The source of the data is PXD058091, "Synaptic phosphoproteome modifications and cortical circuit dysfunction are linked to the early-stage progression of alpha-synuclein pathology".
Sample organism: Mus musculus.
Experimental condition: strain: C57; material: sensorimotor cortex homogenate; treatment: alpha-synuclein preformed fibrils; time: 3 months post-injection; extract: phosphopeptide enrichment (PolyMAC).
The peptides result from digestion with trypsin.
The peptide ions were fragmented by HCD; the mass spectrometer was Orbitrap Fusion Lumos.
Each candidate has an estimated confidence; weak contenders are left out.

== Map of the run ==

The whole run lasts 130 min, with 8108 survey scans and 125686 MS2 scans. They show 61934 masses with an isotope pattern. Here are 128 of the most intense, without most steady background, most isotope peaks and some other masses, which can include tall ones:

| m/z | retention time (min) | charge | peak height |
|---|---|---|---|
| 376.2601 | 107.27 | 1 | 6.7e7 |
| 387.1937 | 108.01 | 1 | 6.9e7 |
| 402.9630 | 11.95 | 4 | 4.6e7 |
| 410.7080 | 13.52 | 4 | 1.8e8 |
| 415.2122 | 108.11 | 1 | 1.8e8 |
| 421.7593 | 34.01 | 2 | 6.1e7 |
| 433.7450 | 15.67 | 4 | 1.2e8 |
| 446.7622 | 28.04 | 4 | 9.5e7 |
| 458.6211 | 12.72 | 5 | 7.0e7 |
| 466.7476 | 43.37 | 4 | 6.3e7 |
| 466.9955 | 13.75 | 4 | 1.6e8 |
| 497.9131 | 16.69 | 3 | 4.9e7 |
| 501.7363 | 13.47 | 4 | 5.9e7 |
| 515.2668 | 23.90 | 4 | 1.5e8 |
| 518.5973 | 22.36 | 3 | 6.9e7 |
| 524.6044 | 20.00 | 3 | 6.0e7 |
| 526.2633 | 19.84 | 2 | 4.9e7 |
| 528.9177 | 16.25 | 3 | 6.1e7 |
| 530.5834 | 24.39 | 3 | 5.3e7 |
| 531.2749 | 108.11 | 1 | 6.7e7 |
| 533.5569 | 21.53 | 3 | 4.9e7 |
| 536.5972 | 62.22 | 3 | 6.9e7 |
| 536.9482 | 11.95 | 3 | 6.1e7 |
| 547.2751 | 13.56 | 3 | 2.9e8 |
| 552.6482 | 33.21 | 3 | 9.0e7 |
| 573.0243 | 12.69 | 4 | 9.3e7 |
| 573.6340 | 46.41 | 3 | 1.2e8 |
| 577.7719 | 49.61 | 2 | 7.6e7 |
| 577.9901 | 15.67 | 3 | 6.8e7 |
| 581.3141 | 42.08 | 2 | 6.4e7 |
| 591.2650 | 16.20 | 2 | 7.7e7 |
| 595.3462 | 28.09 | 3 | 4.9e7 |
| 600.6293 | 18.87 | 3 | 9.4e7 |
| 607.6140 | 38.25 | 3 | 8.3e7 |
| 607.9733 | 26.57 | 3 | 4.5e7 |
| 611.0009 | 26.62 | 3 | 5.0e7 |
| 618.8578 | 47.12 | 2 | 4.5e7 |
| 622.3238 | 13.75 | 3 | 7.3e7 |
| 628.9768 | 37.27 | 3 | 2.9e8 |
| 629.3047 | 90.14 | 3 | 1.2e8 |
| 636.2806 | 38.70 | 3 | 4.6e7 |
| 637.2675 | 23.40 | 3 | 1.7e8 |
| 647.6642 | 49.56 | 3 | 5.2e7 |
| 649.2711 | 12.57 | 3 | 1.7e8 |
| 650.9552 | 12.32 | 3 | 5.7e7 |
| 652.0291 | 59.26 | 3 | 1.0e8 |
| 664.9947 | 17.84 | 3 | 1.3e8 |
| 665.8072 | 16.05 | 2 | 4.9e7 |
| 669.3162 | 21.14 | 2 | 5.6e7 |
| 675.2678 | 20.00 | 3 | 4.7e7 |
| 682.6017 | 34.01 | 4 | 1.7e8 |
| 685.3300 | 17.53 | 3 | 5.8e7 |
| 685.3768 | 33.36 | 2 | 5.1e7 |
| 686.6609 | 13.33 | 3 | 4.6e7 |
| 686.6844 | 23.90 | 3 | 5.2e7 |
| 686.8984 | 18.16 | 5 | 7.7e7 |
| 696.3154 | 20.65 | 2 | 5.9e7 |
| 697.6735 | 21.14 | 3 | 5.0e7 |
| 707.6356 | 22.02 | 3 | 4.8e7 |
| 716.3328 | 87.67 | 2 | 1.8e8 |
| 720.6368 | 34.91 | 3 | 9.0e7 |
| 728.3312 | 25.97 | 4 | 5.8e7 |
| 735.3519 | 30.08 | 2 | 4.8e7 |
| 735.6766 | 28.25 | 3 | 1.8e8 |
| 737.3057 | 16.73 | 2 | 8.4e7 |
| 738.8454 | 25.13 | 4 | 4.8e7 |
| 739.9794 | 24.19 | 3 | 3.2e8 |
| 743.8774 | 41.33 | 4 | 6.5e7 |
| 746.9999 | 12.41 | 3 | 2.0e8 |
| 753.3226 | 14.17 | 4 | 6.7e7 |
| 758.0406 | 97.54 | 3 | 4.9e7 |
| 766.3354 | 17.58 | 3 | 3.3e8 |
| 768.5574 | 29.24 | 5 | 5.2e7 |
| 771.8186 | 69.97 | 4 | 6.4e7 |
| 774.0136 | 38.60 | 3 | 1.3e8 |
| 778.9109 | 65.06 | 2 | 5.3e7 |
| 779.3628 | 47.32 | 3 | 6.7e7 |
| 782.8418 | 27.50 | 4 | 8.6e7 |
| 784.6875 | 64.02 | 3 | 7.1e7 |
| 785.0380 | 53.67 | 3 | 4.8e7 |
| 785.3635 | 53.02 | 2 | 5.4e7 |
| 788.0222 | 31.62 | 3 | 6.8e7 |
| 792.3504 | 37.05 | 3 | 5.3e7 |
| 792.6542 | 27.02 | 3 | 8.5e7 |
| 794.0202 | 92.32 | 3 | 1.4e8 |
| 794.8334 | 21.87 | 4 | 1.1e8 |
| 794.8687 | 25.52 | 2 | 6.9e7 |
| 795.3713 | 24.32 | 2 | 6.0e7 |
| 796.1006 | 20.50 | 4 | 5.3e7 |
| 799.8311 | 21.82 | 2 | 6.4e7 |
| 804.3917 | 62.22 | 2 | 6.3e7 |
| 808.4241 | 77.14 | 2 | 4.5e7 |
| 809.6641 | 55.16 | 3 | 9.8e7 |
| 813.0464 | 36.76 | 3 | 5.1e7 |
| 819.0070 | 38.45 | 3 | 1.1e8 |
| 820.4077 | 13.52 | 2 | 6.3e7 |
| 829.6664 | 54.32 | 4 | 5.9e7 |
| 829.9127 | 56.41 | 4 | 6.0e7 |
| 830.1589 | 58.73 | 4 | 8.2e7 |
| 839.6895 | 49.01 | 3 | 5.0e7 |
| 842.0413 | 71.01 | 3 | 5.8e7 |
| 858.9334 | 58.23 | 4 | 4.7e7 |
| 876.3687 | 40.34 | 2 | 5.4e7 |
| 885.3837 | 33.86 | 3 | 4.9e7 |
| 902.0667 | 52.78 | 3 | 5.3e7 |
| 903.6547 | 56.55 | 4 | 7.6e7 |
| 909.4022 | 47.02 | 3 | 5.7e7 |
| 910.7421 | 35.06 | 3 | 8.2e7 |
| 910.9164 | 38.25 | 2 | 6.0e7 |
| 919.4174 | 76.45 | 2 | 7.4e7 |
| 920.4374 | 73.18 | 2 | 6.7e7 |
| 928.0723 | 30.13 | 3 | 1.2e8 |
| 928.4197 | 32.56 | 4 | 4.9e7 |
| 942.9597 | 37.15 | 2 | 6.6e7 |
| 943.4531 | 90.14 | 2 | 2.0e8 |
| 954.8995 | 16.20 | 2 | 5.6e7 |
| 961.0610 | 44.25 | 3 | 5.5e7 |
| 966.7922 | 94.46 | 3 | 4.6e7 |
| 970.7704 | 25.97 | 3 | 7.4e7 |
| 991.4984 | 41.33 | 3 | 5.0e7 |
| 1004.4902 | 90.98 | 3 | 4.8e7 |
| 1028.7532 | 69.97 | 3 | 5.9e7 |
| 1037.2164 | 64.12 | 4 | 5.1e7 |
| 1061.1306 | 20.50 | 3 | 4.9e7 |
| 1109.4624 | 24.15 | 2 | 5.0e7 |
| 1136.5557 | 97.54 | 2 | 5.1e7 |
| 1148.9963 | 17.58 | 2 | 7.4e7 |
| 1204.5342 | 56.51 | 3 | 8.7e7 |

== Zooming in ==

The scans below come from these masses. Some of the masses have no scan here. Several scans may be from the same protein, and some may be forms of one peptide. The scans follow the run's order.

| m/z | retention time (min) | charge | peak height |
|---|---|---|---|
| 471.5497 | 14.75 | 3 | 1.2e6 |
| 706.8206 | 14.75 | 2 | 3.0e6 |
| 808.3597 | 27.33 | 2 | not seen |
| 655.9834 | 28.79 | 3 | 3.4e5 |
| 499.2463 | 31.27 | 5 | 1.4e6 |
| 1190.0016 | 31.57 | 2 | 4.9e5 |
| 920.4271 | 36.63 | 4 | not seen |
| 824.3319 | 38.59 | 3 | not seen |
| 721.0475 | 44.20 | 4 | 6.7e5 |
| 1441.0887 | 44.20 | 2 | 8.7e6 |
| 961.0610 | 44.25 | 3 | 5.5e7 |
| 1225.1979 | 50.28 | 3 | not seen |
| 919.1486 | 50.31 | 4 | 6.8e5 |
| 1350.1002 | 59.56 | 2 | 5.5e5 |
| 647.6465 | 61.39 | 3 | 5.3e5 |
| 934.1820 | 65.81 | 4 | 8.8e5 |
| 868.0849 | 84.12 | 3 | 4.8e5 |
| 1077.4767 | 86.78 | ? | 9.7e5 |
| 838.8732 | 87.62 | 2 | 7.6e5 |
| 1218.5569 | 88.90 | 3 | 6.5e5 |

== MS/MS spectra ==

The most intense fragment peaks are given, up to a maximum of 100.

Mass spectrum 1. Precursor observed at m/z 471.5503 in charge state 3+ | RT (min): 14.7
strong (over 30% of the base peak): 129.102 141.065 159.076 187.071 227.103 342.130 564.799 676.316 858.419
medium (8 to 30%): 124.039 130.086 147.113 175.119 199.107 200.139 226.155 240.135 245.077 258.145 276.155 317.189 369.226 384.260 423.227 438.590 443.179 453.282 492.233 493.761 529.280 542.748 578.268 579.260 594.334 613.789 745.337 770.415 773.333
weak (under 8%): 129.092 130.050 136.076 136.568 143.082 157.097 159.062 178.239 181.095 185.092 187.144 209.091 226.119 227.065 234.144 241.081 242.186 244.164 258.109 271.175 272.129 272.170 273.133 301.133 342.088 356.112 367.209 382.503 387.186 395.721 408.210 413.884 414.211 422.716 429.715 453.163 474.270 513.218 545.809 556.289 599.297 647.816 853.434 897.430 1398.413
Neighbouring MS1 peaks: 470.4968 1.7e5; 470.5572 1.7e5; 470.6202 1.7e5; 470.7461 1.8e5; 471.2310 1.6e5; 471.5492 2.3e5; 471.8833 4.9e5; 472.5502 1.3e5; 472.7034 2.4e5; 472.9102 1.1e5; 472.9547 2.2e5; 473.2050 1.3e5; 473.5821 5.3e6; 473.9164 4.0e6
Putative IDs: {"GEAAKLS(ph)PSSEEK": "99%"}
From: DnaJ homolog subfamily B member 2 (Dnajb2, Q9QYI5)
Explained peaks:
mz,ion
147.11,y1+
276.16,y2+
492.23,y4+
579.26,y5+
676.32,y6+
542.75,y9++
578.27,y10++
613.79,y11++
187.07,b2+
258.11,b3+
129.10,y1-H2O+
130.09,y1-NH3+
258.15,y2-H2O+
387.19,y3-H2O+
745.34,y7-H3PO4+
858.42,y8-H3PO4+
429.72,y8-H3PO4++
493.76,y9-H3PO4++
529.28,y10-H3PO4++
564.80,y11-H3PO4++
159.08,a2+
271.18,AAK internal
384.26,AAKL internal

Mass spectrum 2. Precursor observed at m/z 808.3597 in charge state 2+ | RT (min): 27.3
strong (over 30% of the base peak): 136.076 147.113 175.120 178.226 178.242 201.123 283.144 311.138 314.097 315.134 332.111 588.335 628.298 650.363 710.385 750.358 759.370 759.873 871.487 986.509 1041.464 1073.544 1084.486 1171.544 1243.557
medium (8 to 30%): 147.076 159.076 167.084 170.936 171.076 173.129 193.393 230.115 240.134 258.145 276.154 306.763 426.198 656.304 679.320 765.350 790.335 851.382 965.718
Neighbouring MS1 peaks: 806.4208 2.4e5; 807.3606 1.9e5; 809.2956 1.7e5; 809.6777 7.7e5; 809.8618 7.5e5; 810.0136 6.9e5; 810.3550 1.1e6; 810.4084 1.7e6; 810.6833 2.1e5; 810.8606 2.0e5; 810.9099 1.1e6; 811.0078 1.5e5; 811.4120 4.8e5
Putative IDs: {"ESDLSDTLS(ph)PSKEK": "90%", "ESDLSDT(ph)LSPSKEK": "5%"}
From: Sarcolemmal membrane-associated protein (Slmap, Q3URD3)
Explained peaks for the first candidate:
mz,ion
147.11,y1+
276.15,y2+
588.34,y5+
1084.49,y9+
1171.54,y10+
332.11,b3+
258.15,y2-H2O+
851.38,y7-NH3+
426.20,y7-NH3++
871.49,y8-H3PO4+
986.51,y9-H3PO4+
1073.54,y10-H3PO4+
314.10,b3-H2O+
759.37,prec-H3PO4++
759.87,prec-H3PO4++ isotope

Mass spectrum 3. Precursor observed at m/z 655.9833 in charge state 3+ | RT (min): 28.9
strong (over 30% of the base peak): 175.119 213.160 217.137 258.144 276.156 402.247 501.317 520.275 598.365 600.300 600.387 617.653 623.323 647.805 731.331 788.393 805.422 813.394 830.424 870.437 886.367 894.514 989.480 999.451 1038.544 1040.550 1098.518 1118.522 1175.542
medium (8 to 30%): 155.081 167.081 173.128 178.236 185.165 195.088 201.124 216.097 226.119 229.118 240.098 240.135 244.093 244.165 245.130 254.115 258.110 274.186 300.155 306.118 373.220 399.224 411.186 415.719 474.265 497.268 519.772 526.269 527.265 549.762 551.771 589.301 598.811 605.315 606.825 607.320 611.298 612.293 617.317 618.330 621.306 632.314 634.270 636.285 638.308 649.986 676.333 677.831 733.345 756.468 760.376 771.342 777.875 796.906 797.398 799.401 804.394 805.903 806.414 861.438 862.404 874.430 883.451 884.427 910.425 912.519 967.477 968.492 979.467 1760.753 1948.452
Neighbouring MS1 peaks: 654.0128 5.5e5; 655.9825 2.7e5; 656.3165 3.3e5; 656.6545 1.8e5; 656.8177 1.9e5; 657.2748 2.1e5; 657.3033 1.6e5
Putative IDs: {"KEGS(ph)KEFIHPQSIEEK": "99%"}
From: Arginyl-tRNA--protein transferase 1 (Ate1, Q9Z2A5)
Explained peaks:
mz,ion
276.16,y2+
605.32,y5+
830.42,y7+
415.72,y7++
967.48,y8+
258.14,b2+
886.37,b7+
999.45,b8+
910.43,b15++
813.39,y7-NH3+
805.90,y14-H3PO4++
870.44,y15-H3PO4++
240.14,b2-H2O+
788.39,b7-H3PO4+
1038.54,b9-H3PO4+
1118.52,b9-H2O+
519.77,b9-H3PO4++
796.91,b14-H3PO4++
861.44,b15-H3PO4++
623.32,prec-H3PO4+++
649.99,prec-H2O+++

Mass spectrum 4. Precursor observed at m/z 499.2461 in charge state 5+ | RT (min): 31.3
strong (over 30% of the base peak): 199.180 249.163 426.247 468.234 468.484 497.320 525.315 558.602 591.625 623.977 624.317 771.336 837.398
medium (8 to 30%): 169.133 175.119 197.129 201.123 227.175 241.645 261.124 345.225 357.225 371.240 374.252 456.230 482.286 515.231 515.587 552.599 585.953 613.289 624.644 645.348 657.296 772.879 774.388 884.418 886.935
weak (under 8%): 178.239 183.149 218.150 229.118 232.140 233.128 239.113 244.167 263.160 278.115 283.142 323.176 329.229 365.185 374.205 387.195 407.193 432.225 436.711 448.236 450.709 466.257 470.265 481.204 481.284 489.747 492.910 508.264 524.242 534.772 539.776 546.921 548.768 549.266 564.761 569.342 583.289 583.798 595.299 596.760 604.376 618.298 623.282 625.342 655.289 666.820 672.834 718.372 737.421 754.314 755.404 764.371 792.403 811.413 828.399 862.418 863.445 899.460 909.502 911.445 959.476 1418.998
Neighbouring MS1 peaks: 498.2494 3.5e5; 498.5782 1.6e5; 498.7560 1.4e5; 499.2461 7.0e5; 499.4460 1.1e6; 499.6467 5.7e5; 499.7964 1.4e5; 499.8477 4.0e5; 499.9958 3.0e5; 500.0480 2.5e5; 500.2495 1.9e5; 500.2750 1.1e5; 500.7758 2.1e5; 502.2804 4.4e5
Putative IDs: {"RTVS(ph)VPVEGRPHGEHEYHLGR": "95%"}
From: Ras/Rap GTPase-activating protein SynGAP (Syngap1, F6SEU4)
Explained peaks:
mz,ion
175.12,y1+
232.14,y2+
345.23,y3+
482.29,y4+
241.65,y4++
645.35,y5+
323.18,y5++
774.39,y6+
911.45,y7+
456.23,y7++
549.27,y9++
772.88,y13++
515.59,y13+++
837.40,y14++
558.60,y14+++
886.94,y15++
591.63,y15+++
623.98,y16+++
357.23,b3+
764.37,y13-NH3++
828.40,y14-H2O++
426.25,b4-H3PO4+
525.32,b5-H3PO4+
263.16,b5-H3PO4++
329.23,a3+
169.13,VP-CO internal
197.13,VP internal
201.12,TV internal
229.12,VE internal
624.32,y16+++ isotope

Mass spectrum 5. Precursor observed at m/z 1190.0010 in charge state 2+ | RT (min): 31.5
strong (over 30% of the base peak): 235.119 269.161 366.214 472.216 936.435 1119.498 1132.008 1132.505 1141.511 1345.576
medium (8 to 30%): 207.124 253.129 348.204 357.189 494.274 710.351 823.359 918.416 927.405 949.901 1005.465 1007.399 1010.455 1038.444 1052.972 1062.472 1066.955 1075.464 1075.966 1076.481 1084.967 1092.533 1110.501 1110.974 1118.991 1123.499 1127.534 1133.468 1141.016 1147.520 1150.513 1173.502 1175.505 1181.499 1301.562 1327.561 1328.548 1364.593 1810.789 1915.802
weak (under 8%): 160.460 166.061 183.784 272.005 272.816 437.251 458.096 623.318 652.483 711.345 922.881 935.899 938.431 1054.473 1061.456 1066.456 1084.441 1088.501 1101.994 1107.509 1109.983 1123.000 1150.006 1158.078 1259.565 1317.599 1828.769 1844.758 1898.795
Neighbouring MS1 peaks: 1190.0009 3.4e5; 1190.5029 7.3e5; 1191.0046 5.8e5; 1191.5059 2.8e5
Putative IDs: {"RAEDSYTSQHTS(ph)PESEGAPHL": "90%", "RAEDSYTSQHT(ph)SPESEGAPHL": "10%"}
From: Epidermal growth factor receptor kinase substrate 8-like protein 2 (Eps8l2, Q99K30)
Explained peaks for the first candidate:
mz,ion
269.16,y2+
366.21,y3+
437.25,y4+
494.27,y5+
623.32,y6+
710.35,y7+
936.44,y9+
357.19,b3+
472.22,b4+
823.36,b7+
1038.44,b9+
1175.51,b10+
1007.40,b18++
348.20,y3-H2O+
1005.47,y10-H3PO4+
1345.58,b12-H3PO4+
1844.76,b17-H3PO4+
922.88,b17-H3PO4++
1915.80,b18-H3PO4+
1075.46,b20-H3PO4++
1010.46,a9+
1147.52,a10+
1141.02,prec-H3PO4++
1181.50,prec-NH3++
1075.97,b20-H3PO4++ isotope

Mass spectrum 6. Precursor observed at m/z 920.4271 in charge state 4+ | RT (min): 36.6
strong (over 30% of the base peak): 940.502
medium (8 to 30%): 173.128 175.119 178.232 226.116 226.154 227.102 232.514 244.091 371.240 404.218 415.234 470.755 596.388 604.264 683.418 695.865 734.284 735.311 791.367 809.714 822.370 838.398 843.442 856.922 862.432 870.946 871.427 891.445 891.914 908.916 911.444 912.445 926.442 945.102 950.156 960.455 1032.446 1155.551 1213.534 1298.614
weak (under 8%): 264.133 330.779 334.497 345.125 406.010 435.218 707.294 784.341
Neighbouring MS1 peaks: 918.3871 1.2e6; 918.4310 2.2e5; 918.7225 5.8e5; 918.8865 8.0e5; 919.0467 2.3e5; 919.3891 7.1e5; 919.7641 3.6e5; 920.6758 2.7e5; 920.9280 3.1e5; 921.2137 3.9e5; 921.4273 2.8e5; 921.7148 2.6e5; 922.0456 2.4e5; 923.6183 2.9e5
Putative IDs: {"(ac)-ANENHGS(ph)PREGASLLSHSPGTSSQSQPC(cam)SPKPVR": "60%", "(ac)-ANENHGSPREGASLLSHS(ph)PGTSSQSQPC(cam)SPKPVR": "20%"}
From: mRNA (2'-O-methyladenosine-N(6)-)-methyltransferase (Pcif1, P59114)
Explained peaks for the first candidate:
mz,ion
175.12,y1+
371.24,y3+
596.39,y5+
683.42,y6+
843.44,y7+
940.50,y8+
470.76,y8++
856.92,y16++
1032.45,b19++
960.46,y18-NH3++
734.28,b7-H3PO4+
226.12,QP internal
226.15,PK internal
244.09,NE internal
345.13,PC(cam)S internal

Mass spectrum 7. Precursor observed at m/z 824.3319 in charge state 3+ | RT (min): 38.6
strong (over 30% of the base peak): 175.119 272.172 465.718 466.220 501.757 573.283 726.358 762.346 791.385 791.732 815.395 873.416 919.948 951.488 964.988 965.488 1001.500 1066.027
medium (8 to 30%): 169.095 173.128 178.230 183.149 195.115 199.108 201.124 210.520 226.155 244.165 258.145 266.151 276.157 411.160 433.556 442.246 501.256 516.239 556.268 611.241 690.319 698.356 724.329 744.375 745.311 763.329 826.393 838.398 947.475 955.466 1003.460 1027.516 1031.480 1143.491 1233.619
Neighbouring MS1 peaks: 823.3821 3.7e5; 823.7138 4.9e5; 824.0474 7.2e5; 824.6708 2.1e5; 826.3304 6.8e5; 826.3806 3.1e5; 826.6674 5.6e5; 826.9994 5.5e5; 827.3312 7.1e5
Putative IDs: not identified

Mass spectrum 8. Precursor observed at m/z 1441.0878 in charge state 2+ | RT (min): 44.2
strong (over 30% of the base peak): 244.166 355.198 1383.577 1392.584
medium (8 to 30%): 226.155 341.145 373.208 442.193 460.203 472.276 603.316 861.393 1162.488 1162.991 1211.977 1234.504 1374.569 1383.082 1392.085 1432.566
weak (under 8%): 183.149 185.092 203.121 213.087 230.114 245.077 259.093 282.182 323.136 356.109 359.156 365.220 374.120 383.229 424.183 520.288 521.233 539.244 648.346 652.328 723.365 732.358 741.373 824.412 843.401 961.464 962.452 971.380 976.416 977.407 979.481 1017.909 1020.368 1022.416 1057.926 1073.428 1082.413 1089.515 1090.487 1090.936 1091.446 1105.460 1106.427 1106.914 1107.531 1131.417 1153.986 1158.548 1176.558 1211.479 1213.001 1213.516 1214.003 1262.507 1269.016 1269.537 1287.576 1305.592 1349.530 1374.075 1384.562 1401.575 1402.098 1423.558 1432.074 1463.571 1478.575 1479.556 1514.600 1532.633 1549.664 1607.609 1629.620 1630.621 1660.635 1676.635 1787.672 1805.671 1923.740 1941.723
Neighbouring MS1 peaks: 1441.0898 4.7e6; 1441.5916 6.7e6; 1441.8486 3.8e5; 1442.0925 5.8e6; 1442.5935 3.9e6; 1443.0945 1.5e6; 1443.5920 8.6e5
Putative IDs: {"ETQTPLATHQS(ph)EEDEEDEEMVEPK": "99%"}
From: Cytoplasmic dynein 1 intermediate chain 1 (Dync1i1, O88485)
Explained peaks:
mz,ion
244.17,y2+
373.21,y3+
472.28,y4+
603.32,y5+
732.36,y6+
861.39,y7+
976.42,y8+
1105.46,y9+
1234.50,y10+
1349.53,y11+
1478.58,y12+
1607.61,y13+
1020.37,y16++
1106.43,y18++
1211.48,y20++
359.16,b3+
460.20,b4+
741.37,b7+
979.48,b9+
1107.53,b10+
1532.63,b13+
226.16,y2-H2O+
355.20,y3-H2O+
843.40,y7-H2O+
1676.64,y14-H3PO4+
1941.72,y16-H3PO4+
971.38,y16-H3PO4++
1162.49,y20-H3PO4++
1213.00,y21-H3PO4++
213.09,b2-H2O+
341.15,b3-H2O+
442.19,b4-H2O+
539.24,b5-H2O+
652.33,b6-H2O+
723.37,b7-H2O+
824.41,b8-H2O+
961.46,b9-H2O+
962.45,b9-NH3+
1089.52,b10-H2O+
1176.56,b11-H3PO4+
1305.59,b12-H3PO4+
1514.60,b13-H2O+
1549.66,b14-H3PO4+
1629.62,b14-H2O+
1630.62,b14-NH3+
1090.94,b19-H3PO4++
1131.42,b19-NH3++
1392.09,prec-H3PO4++
1432.07,prec-H2O++
1432.57,prec-NH3++
230.11,TQ internal
245.08,ED internal
259.09,EE internal
282.18,PLA internal
356.11,EED-H2O internal
374.12,EED internal
383.23,TPLA internal
520.29,PLATH internal
648.35,PLATHQ internal
1091.45,b19-H3PO4++ isotope
1162.99,y20-H3PO4++ isotope
1211.98,y20++ isotope

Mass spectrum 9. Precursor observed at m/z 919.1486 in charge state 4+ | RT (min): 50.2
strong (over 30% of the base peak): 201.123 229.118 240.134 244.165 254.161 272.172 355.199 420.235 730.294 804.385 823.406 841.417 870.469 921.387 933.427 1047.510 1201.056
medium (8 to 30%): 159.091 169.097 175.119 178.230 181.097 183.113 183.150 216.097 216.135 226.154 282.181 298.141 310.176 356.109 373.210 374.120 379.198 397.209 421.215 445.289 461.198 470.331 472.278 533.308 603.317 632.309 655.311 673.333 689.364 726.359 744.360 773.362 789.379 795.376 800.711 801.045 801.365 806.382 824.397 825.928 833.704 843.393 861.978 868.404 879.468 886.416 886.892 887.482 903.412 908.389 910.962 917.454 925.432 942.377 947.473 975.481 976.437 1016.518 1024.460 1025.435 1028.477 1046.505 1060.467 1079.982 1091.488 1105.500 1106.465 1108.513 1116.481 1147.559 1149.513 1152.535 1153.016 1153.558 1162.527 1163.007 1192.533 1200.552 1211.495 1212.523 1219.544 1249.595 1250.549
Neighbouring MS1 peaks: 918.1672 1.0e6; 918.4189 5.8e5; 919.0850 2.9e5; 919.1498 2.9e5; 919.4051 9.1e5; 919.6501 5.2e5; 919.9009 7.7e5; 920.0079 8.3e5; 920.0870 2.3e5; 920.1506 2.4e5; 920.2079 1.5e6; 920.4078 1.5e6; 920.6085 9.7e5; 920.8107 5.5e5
Putative IDs: {"EVVS(ph)YSKETQTPLATHQSEEDEEDEEMVEPK": "30%", "EVVSY(ph)SKETQTPLATHQSEEDEEDEEMVEPK": "25%", "EVVSYS(ph)KETQTPLATHQSEEDEEDEEMVEPK": "25%", "EVVSYSKETQT(ph)PLATHQSEEDEEDEEMVEPK": "5%"}
From: Cytoplasmic dynein 1 intermediate chain 1 (Dync1i1, O88485)
Explained peaks for the first candidate:
mz,ion
244.17,y2+
373.21,y3+
472.28,y4+
603.32,y5+
976.44,y8+
1060.47,y27+++
229.12,b2+
1163.01,b20++
226.15,y2-H2O+
355.20,y3-H2O+
843.39,y7-H2O+
310.18,b3-H2O+
397.21,b4-H3PO4+
201.12,a2+

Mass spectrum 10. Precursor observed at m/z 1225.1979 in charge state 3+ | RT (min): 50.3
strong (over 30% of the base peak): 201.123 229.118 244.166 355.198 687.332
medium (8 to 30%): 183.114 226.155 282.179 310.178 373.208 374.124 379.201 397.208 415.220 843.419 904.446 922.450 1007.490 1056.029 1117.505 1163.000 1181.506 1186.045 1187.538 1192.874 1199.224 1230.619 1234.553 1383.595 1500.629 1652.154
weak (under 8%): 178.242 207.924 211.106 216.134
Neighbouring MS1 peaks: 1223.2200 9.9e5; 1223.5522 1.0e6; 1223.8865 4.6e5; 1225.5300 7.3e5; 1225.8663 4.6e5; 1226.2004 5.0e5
Putative IDs: {"EVVSYS(ph)KETQTPLATHQSEEDEEDEEMVEPK": "25%", "EVVSYSKETQT(ph)PLATHQSEEDEEDEEMVEPK": "15%", "EVVSYSKETQTPLATHQS(ph)EEDEEDEEMVEPK": "10%"}
From: Cytoplasmic dynein 1 intermediate chain 1 (Dync1i1, O88485), if the peptide is right
Explained peaks for the first candidate:
mz,ion
244.17,y2+
373.21,y3+
229.12,b2+
415.22,b4+
226.16,y2-H2O+
355.20,y3-H2O+
211.11,b2-H2O+
310.18,b3-H2O+
397.21,b4-H2O+
904.45,b8-H3PO4+
201.12,a2+
282.18,PLA internal

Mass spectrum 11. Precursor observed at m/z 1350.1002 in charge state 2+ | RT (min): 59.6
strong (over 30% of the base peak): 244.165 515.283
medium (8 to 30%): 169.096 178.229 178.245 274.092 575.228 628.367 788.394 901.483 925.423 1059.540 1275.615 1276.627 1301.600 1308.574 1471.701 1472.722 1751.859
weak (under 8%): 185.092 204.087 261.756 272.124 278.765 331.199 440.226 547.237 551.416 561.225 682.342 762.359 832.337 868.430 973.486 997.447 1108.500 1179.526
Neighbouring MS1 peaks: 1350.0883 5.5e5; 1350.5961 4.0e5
Putative IDs: {"DSVDSGSTTPNS(ph)PVSESALC(cam)IPSSPK": "85%"}
From: Metabotropic glutamate receptor 5 (Grm5, Q3UVX5)
Explained peaks:
mz,ion
244.17,y2+
331.20,y3+
515.28,y5+
628.37,y6+
788.39,y7+
901.48,y8+
1059.54,y10+
1275.62,y12+
925.42,y17++
561.23,b6+
1751.86,y17-H3PO4+
832.34,b9-H2O+
185.09,PS internal
272.12,PSS internal
1276.63,y12+ isotope

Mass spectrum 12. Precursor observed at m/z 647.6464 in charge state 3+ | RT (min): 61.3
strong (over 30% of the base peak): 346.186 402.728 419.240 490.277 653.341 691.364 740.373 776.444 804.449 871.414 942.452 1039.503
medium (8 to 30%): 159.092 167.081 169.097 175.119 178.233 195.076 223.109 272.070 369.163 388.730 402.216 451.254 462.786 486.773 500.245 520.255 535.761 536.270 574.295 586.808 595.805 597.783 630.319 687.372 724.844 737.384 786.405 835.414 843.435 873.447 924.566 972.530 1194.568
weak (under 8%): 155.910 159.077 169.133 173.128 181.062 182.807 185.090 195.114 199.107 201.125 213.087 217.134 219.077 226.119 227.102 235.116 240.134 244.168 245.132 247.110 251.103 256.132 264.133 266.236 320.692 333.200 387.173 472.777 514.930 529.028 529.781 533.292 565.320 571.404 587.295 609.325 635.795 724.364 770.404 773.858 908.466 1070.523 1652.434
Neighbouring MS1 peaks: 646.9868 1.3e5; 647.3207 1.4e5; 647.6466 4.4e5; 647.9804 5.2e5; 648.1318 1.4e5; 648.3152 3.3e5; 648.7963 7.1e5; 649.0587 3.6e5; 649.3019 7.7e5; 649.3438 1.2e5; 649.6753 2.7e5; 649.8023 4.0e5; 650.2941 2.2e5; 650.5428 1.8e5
Putative IDs: {"ASIHRGS(ph)IPAMSYAPFR": "99%"}
From: Ras/Rap GTPase-activating protein SynGAP (Syngap1, F6SEU4)
Explained peaks:
mz,ion
175.12,y1+
419.24,y3+
490.28,y4+
653.34,y5+
740.37,y6+
871.41,y7+
942.45,y8+
1039.50,y9+
520.26,y9++
159.08,b2+
565.32,b5+
500.25,b9++
1070.52,b10+
535.76,b10++
402.22,y3-NH3+
786.41,y14-H3PO4++
691.36,b7-H3PO4+
346.19,b7-H3PO4++
804.45,b8-H3PO4+
402.73,b8-H3PO4++
451.25,b9-H3PO4++
972.53,b10-H3PO4+
486.77,b10-H3PO4++
595.81,b12-H3PO4++
635.80,b12-H2O++
244.17,a3+
169.10,PA internal
173.13,SI-CO internal
201.13,SI internal
223.11,SY-CO internal
251.10,SY internal
387.17,PAMS internal

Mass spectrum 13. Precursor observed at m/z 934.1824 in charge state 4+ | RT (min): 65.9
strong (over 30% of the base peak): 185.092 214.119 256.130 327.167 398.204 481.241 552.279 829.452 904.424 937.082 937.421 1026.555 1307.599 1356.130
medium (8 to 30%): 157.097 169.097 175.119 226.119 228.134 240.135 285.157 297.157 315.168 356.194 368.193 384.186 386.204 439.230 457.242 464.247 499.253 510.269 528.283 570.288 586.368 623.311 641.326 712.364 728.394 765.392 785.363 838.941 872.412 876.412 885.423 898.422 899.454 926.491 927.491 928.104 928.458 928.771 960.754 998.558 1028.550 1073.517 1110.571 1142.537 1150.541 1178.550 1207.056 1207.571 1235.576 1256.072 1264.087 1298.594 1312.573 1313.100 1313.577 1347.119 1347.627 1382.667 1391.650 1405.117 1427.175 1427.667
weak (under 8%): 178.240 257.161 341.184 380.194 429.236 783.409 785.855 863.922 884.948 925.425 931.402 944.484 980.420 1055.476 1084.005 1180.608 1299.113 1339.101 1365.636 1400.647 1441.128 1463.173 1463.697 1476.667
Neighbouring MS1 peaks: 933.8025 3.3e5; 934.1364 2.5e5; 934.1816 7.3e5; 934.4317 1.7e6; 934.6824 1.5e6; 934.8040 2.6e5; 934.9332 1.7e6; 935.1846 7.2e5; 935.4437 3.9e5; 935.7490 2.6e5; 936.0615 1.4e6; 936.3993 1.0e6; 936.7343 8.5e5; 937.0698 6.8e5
Putative IDs: {"(ac)-AAAAATAAAAAAPSGGGGGGEEERLEEKS(ph)EDQDLQGLR": "99%"}
From: Isoform B of Methyl-CpG-binding protein 2 (Mecp2, Q9Z2D6-2) (or a close relative)
Explained peaks:
mz,ion
175.12,y1+
586.37,y5+
829.45,y7+
944.48,y8+
1073.52,y9+
1405.12,y26++
937.08,y26+++
960.75,y27+++
1055.48,y31+++
185.09,b2+
256.13,b3+
327.17,b4+
398.20,b5+
499.25,b6+
570.29,b7+
641.33,b8+
712.36,b9+
783.41,b10+
1142.54,y10-H3PO4+
899.45,y15-H3PO4++
1178.55,y21-H3PO4++
1207.06,y22-H3PO4++
1235.58,y23-H3PO4++
1264.09,y24-H3PO4++
1307.60,y25-H3PO4++
1356.13,y26-H3PO4++
1391.65,y27-H3PO4++
1427.18,y28-H3PO4++
380.19,b5-H2O+
481.24,b6-H2O+
552.28,b7-H2O+
623.31,b8-H2O+
765.39,b10-H2O+
157.10,a2+
228.13,a3+
169.10,AP internal
214.12,AAA internal
240.14,AAP internal
285.16,AAAA internal
315.17,AAAT internal
937.42,y26+++ isotope
1427.67,y28-H3PO4++ isotope

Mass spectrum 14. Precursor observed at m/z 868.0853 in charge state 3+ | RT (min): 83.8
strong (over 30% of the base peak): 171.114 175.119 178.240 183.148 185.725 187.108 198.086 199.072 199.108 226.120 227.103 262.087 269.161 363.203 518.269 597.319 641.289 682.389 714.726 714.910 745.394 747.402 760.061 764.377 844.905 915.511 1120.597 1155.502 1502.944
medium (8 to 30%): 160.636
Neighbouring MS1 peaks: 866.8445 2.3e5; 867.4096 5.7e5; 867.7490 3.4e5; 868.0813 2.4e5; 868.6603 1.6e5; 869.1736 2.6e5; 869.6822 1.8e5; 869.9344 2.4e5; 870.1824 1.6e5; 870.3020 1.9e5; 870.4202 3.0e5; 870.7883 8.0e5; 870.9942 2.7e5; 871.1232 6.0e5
Putative IDs: unassigned

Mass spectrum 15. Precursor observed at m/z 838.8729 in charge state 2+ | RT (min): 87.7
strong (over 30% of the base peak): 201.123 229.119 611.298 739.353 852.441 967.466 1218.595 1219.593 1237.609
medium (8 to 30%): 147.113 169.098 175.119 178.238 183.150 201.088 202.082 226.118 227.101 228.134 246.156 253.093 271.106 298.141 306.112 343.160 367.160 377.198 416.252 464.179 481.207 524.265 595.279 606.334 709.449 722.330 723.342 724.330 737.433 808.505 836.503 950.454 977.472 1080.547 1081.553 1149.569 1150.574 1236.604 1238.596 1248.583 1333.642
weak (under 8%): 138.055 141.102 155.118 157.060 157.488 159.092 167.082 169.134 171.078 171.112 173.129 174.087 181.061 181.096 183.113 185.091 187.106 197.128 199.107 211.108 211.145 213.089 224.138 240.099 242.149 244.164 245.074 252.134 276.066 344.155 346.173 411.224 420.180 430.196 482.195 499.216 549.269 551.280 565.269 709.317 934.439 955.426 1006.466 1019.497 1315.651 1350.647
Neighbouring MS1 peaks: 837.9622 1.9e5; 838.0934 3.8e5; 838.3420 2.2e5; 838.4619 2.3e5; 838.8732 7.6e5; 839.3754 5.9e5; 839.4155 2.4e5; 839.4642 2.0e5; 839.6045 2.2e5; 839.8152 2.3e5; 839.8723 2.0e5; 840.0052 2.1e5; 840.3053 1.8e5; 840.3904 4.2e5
Putative IDs: {"DLNSS(ph)IDLQSFMAR": "95%"}
From: Ras/Rap GTPase-activating protein SynGAP (Syngap1, F6SEU4)
Explained peaks:
mz,ion
175.12,y1+
246.16,y2+
377.20,y3+
524.27,y4+
611.30,y5+
739.35,y6+
852.44,y7+
967.47,y8+
1080.55,y9+
229.12,b2+
343.16,b3+
430.20,b4+
722.33,y6-NH3+
1149.57,y10-H3PO4+
1236.60,y11-H3PO4+
1350.65,y12-H3PO4+
211.11,b2-H2O+
499.22,b5-H3PO4+
201.12,a2+
174.09,NS-CO internal
202.08,NS internal
228.13,LN internal
242.15,LQ internal
1081.55,y9+ isotope
1237.61,y11-H3PO4+ isotope

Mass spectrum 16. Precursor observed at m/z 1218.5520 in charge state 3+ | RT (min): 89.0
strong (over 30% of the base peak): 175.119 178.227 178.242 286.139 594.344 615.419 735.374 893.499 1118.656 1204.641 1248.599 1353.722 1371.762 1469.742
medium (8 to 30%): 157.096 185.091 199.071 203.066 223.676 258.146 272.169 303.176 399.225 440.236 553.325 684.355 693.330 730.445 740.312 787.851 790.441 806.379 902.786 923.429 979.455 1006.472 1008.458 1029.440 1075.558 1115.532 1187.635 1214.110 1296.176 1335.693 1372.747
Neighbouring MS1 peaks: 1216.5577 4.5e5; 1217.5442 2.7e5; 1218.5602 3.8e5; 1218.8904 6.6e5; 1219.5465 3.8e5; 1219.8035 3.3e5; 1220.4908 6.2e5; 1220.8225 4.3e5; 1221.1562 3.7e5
Putative IDs: {"DSVDSGSTTPNS(ph)PVSESALC(cam)IPSS(ph)PKYDTLIIR": "25%", "DSVDS(ph)GSTTPNSPVSESALC(cam)IPSS(ph)PKYDTLIIR": "20%", "DSVDSGSTT(ph)PNSPVSESALC(cam)IPSS(ph)PKYDTLIIR": "15%", "DSVDSGS(ph)TTPNSPVSESALC(cam)IPSS(ph)PKYDTLIIR": "5%"}
From: Metabotropic glutamate receptor 5 (Grm5, Q3UVX5), if the peptide is right
Explained peaks for the first candidate:
mz,ion
175.12,y1+
615.42,y5+
730.45,y6+
1118.66,y9+
1469.74,y12+
735.37,y12++
203.07,b2+
594.34,y10-H3PO4++
1371.76,y12-H3PO4+

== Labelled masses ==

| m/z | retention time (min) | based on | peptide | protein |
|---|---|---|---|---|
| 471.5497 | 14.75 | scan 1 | GEAAKLS(ph)PSSEEK | Dnajb2 |
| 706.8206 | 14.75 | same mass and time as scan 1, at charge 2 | GEAAKLS(ph)PSSEEK | Dnajb2 |
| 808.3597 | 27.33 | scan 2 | ESDLSDTLS(ph)PSKEK (site uncertain) | Slmap |
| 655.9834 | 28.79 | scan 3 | KEGS(ph)KEFIHPQSIEEK | Ate1 |
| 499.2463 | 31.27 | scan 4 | RTVS(ph)VPVEGRPHGEHEYHLGR | Syngap1 |
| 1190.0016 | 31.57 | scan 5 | RAEDSYTSQHTS(ph)PESEGAPHL (site uncertain) | Eps8l2 |
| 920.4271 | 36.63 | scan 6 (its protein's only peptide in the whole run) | (ac)-ANENHGS(ph)PREGASLLSHSPGTSSQSQPC(cam)SPKPVR (site uncertain) | Pcif1 (rests on one peptide) |
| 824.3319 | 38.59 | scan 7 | not assigned | - |
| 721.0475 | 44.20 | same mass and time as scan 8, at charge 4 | ETQTPLATHQS(ph)EEDEEDEEMVEPK | Dync1i1 |
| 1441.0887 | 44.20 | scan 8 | ETQTPLATHQS(ph)EEDEEDEEMVEPK | Dync1i1 |
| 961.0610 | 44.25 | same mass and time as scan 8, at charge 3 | ETQTPLATHQS(ph)EEDEEDEEMVEPK | Dync1i1 |
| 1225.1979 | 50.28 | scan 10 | EVVSYS(ph)KETQTPLATHQSEEDEEDEEMVEPK (only a guess) | Dync1i1, if the peptide is right |
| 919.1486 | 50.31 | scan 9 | EVVS(ph)YSKETQTPLATHQSEEDEEDEEMVEPK (site uncertain) | Dync1i1 |
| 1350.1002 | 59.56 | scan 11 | DSVDSGSTTPNS(ph)PVSESALC(cam)IPSSPK | Grm5 |
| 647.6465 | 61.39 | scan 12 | ASIHRGS(ph)IPAMSYAPFR | Syngap1 |
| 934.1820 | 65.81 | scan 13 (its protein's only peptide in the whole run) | (ac)-AAAAATAAAAAAPSGGGGGGEEERLEEKS(ph)EDQDLQGLR | Mecp2 (or a close relative) (rests on one peptide) |
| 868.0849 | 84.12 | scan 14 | not assigned | - |
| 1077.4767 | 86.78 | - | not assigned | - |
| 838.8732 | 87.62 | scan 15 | DLNSS(ph)IDLQSFMAR | Syngap1 |
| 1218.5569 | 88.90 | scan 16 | DSVDSGSTTPNS(ph)PVSESALC(cam)IPSS(ph)PKYDTLIIR (only a guess) | Grm5, if the peptide is right |

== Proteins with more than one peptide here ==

- Scans 4, 12 and 15: 3 peptides of Ras/Rap GTPase-activating protein SynGAP (Syngap1, F6SEU4). These scans cover residues 6-22, 84-104 and 762-775 of its 1340 residues.
- Scans 8 and 9: 2 peptides of Cytoplasmic dynein 1 intermediate chain 1 (Dync1i1, O88485). These scans cover residues 145-175 of its 628 residues. Scan 10 may belong here too.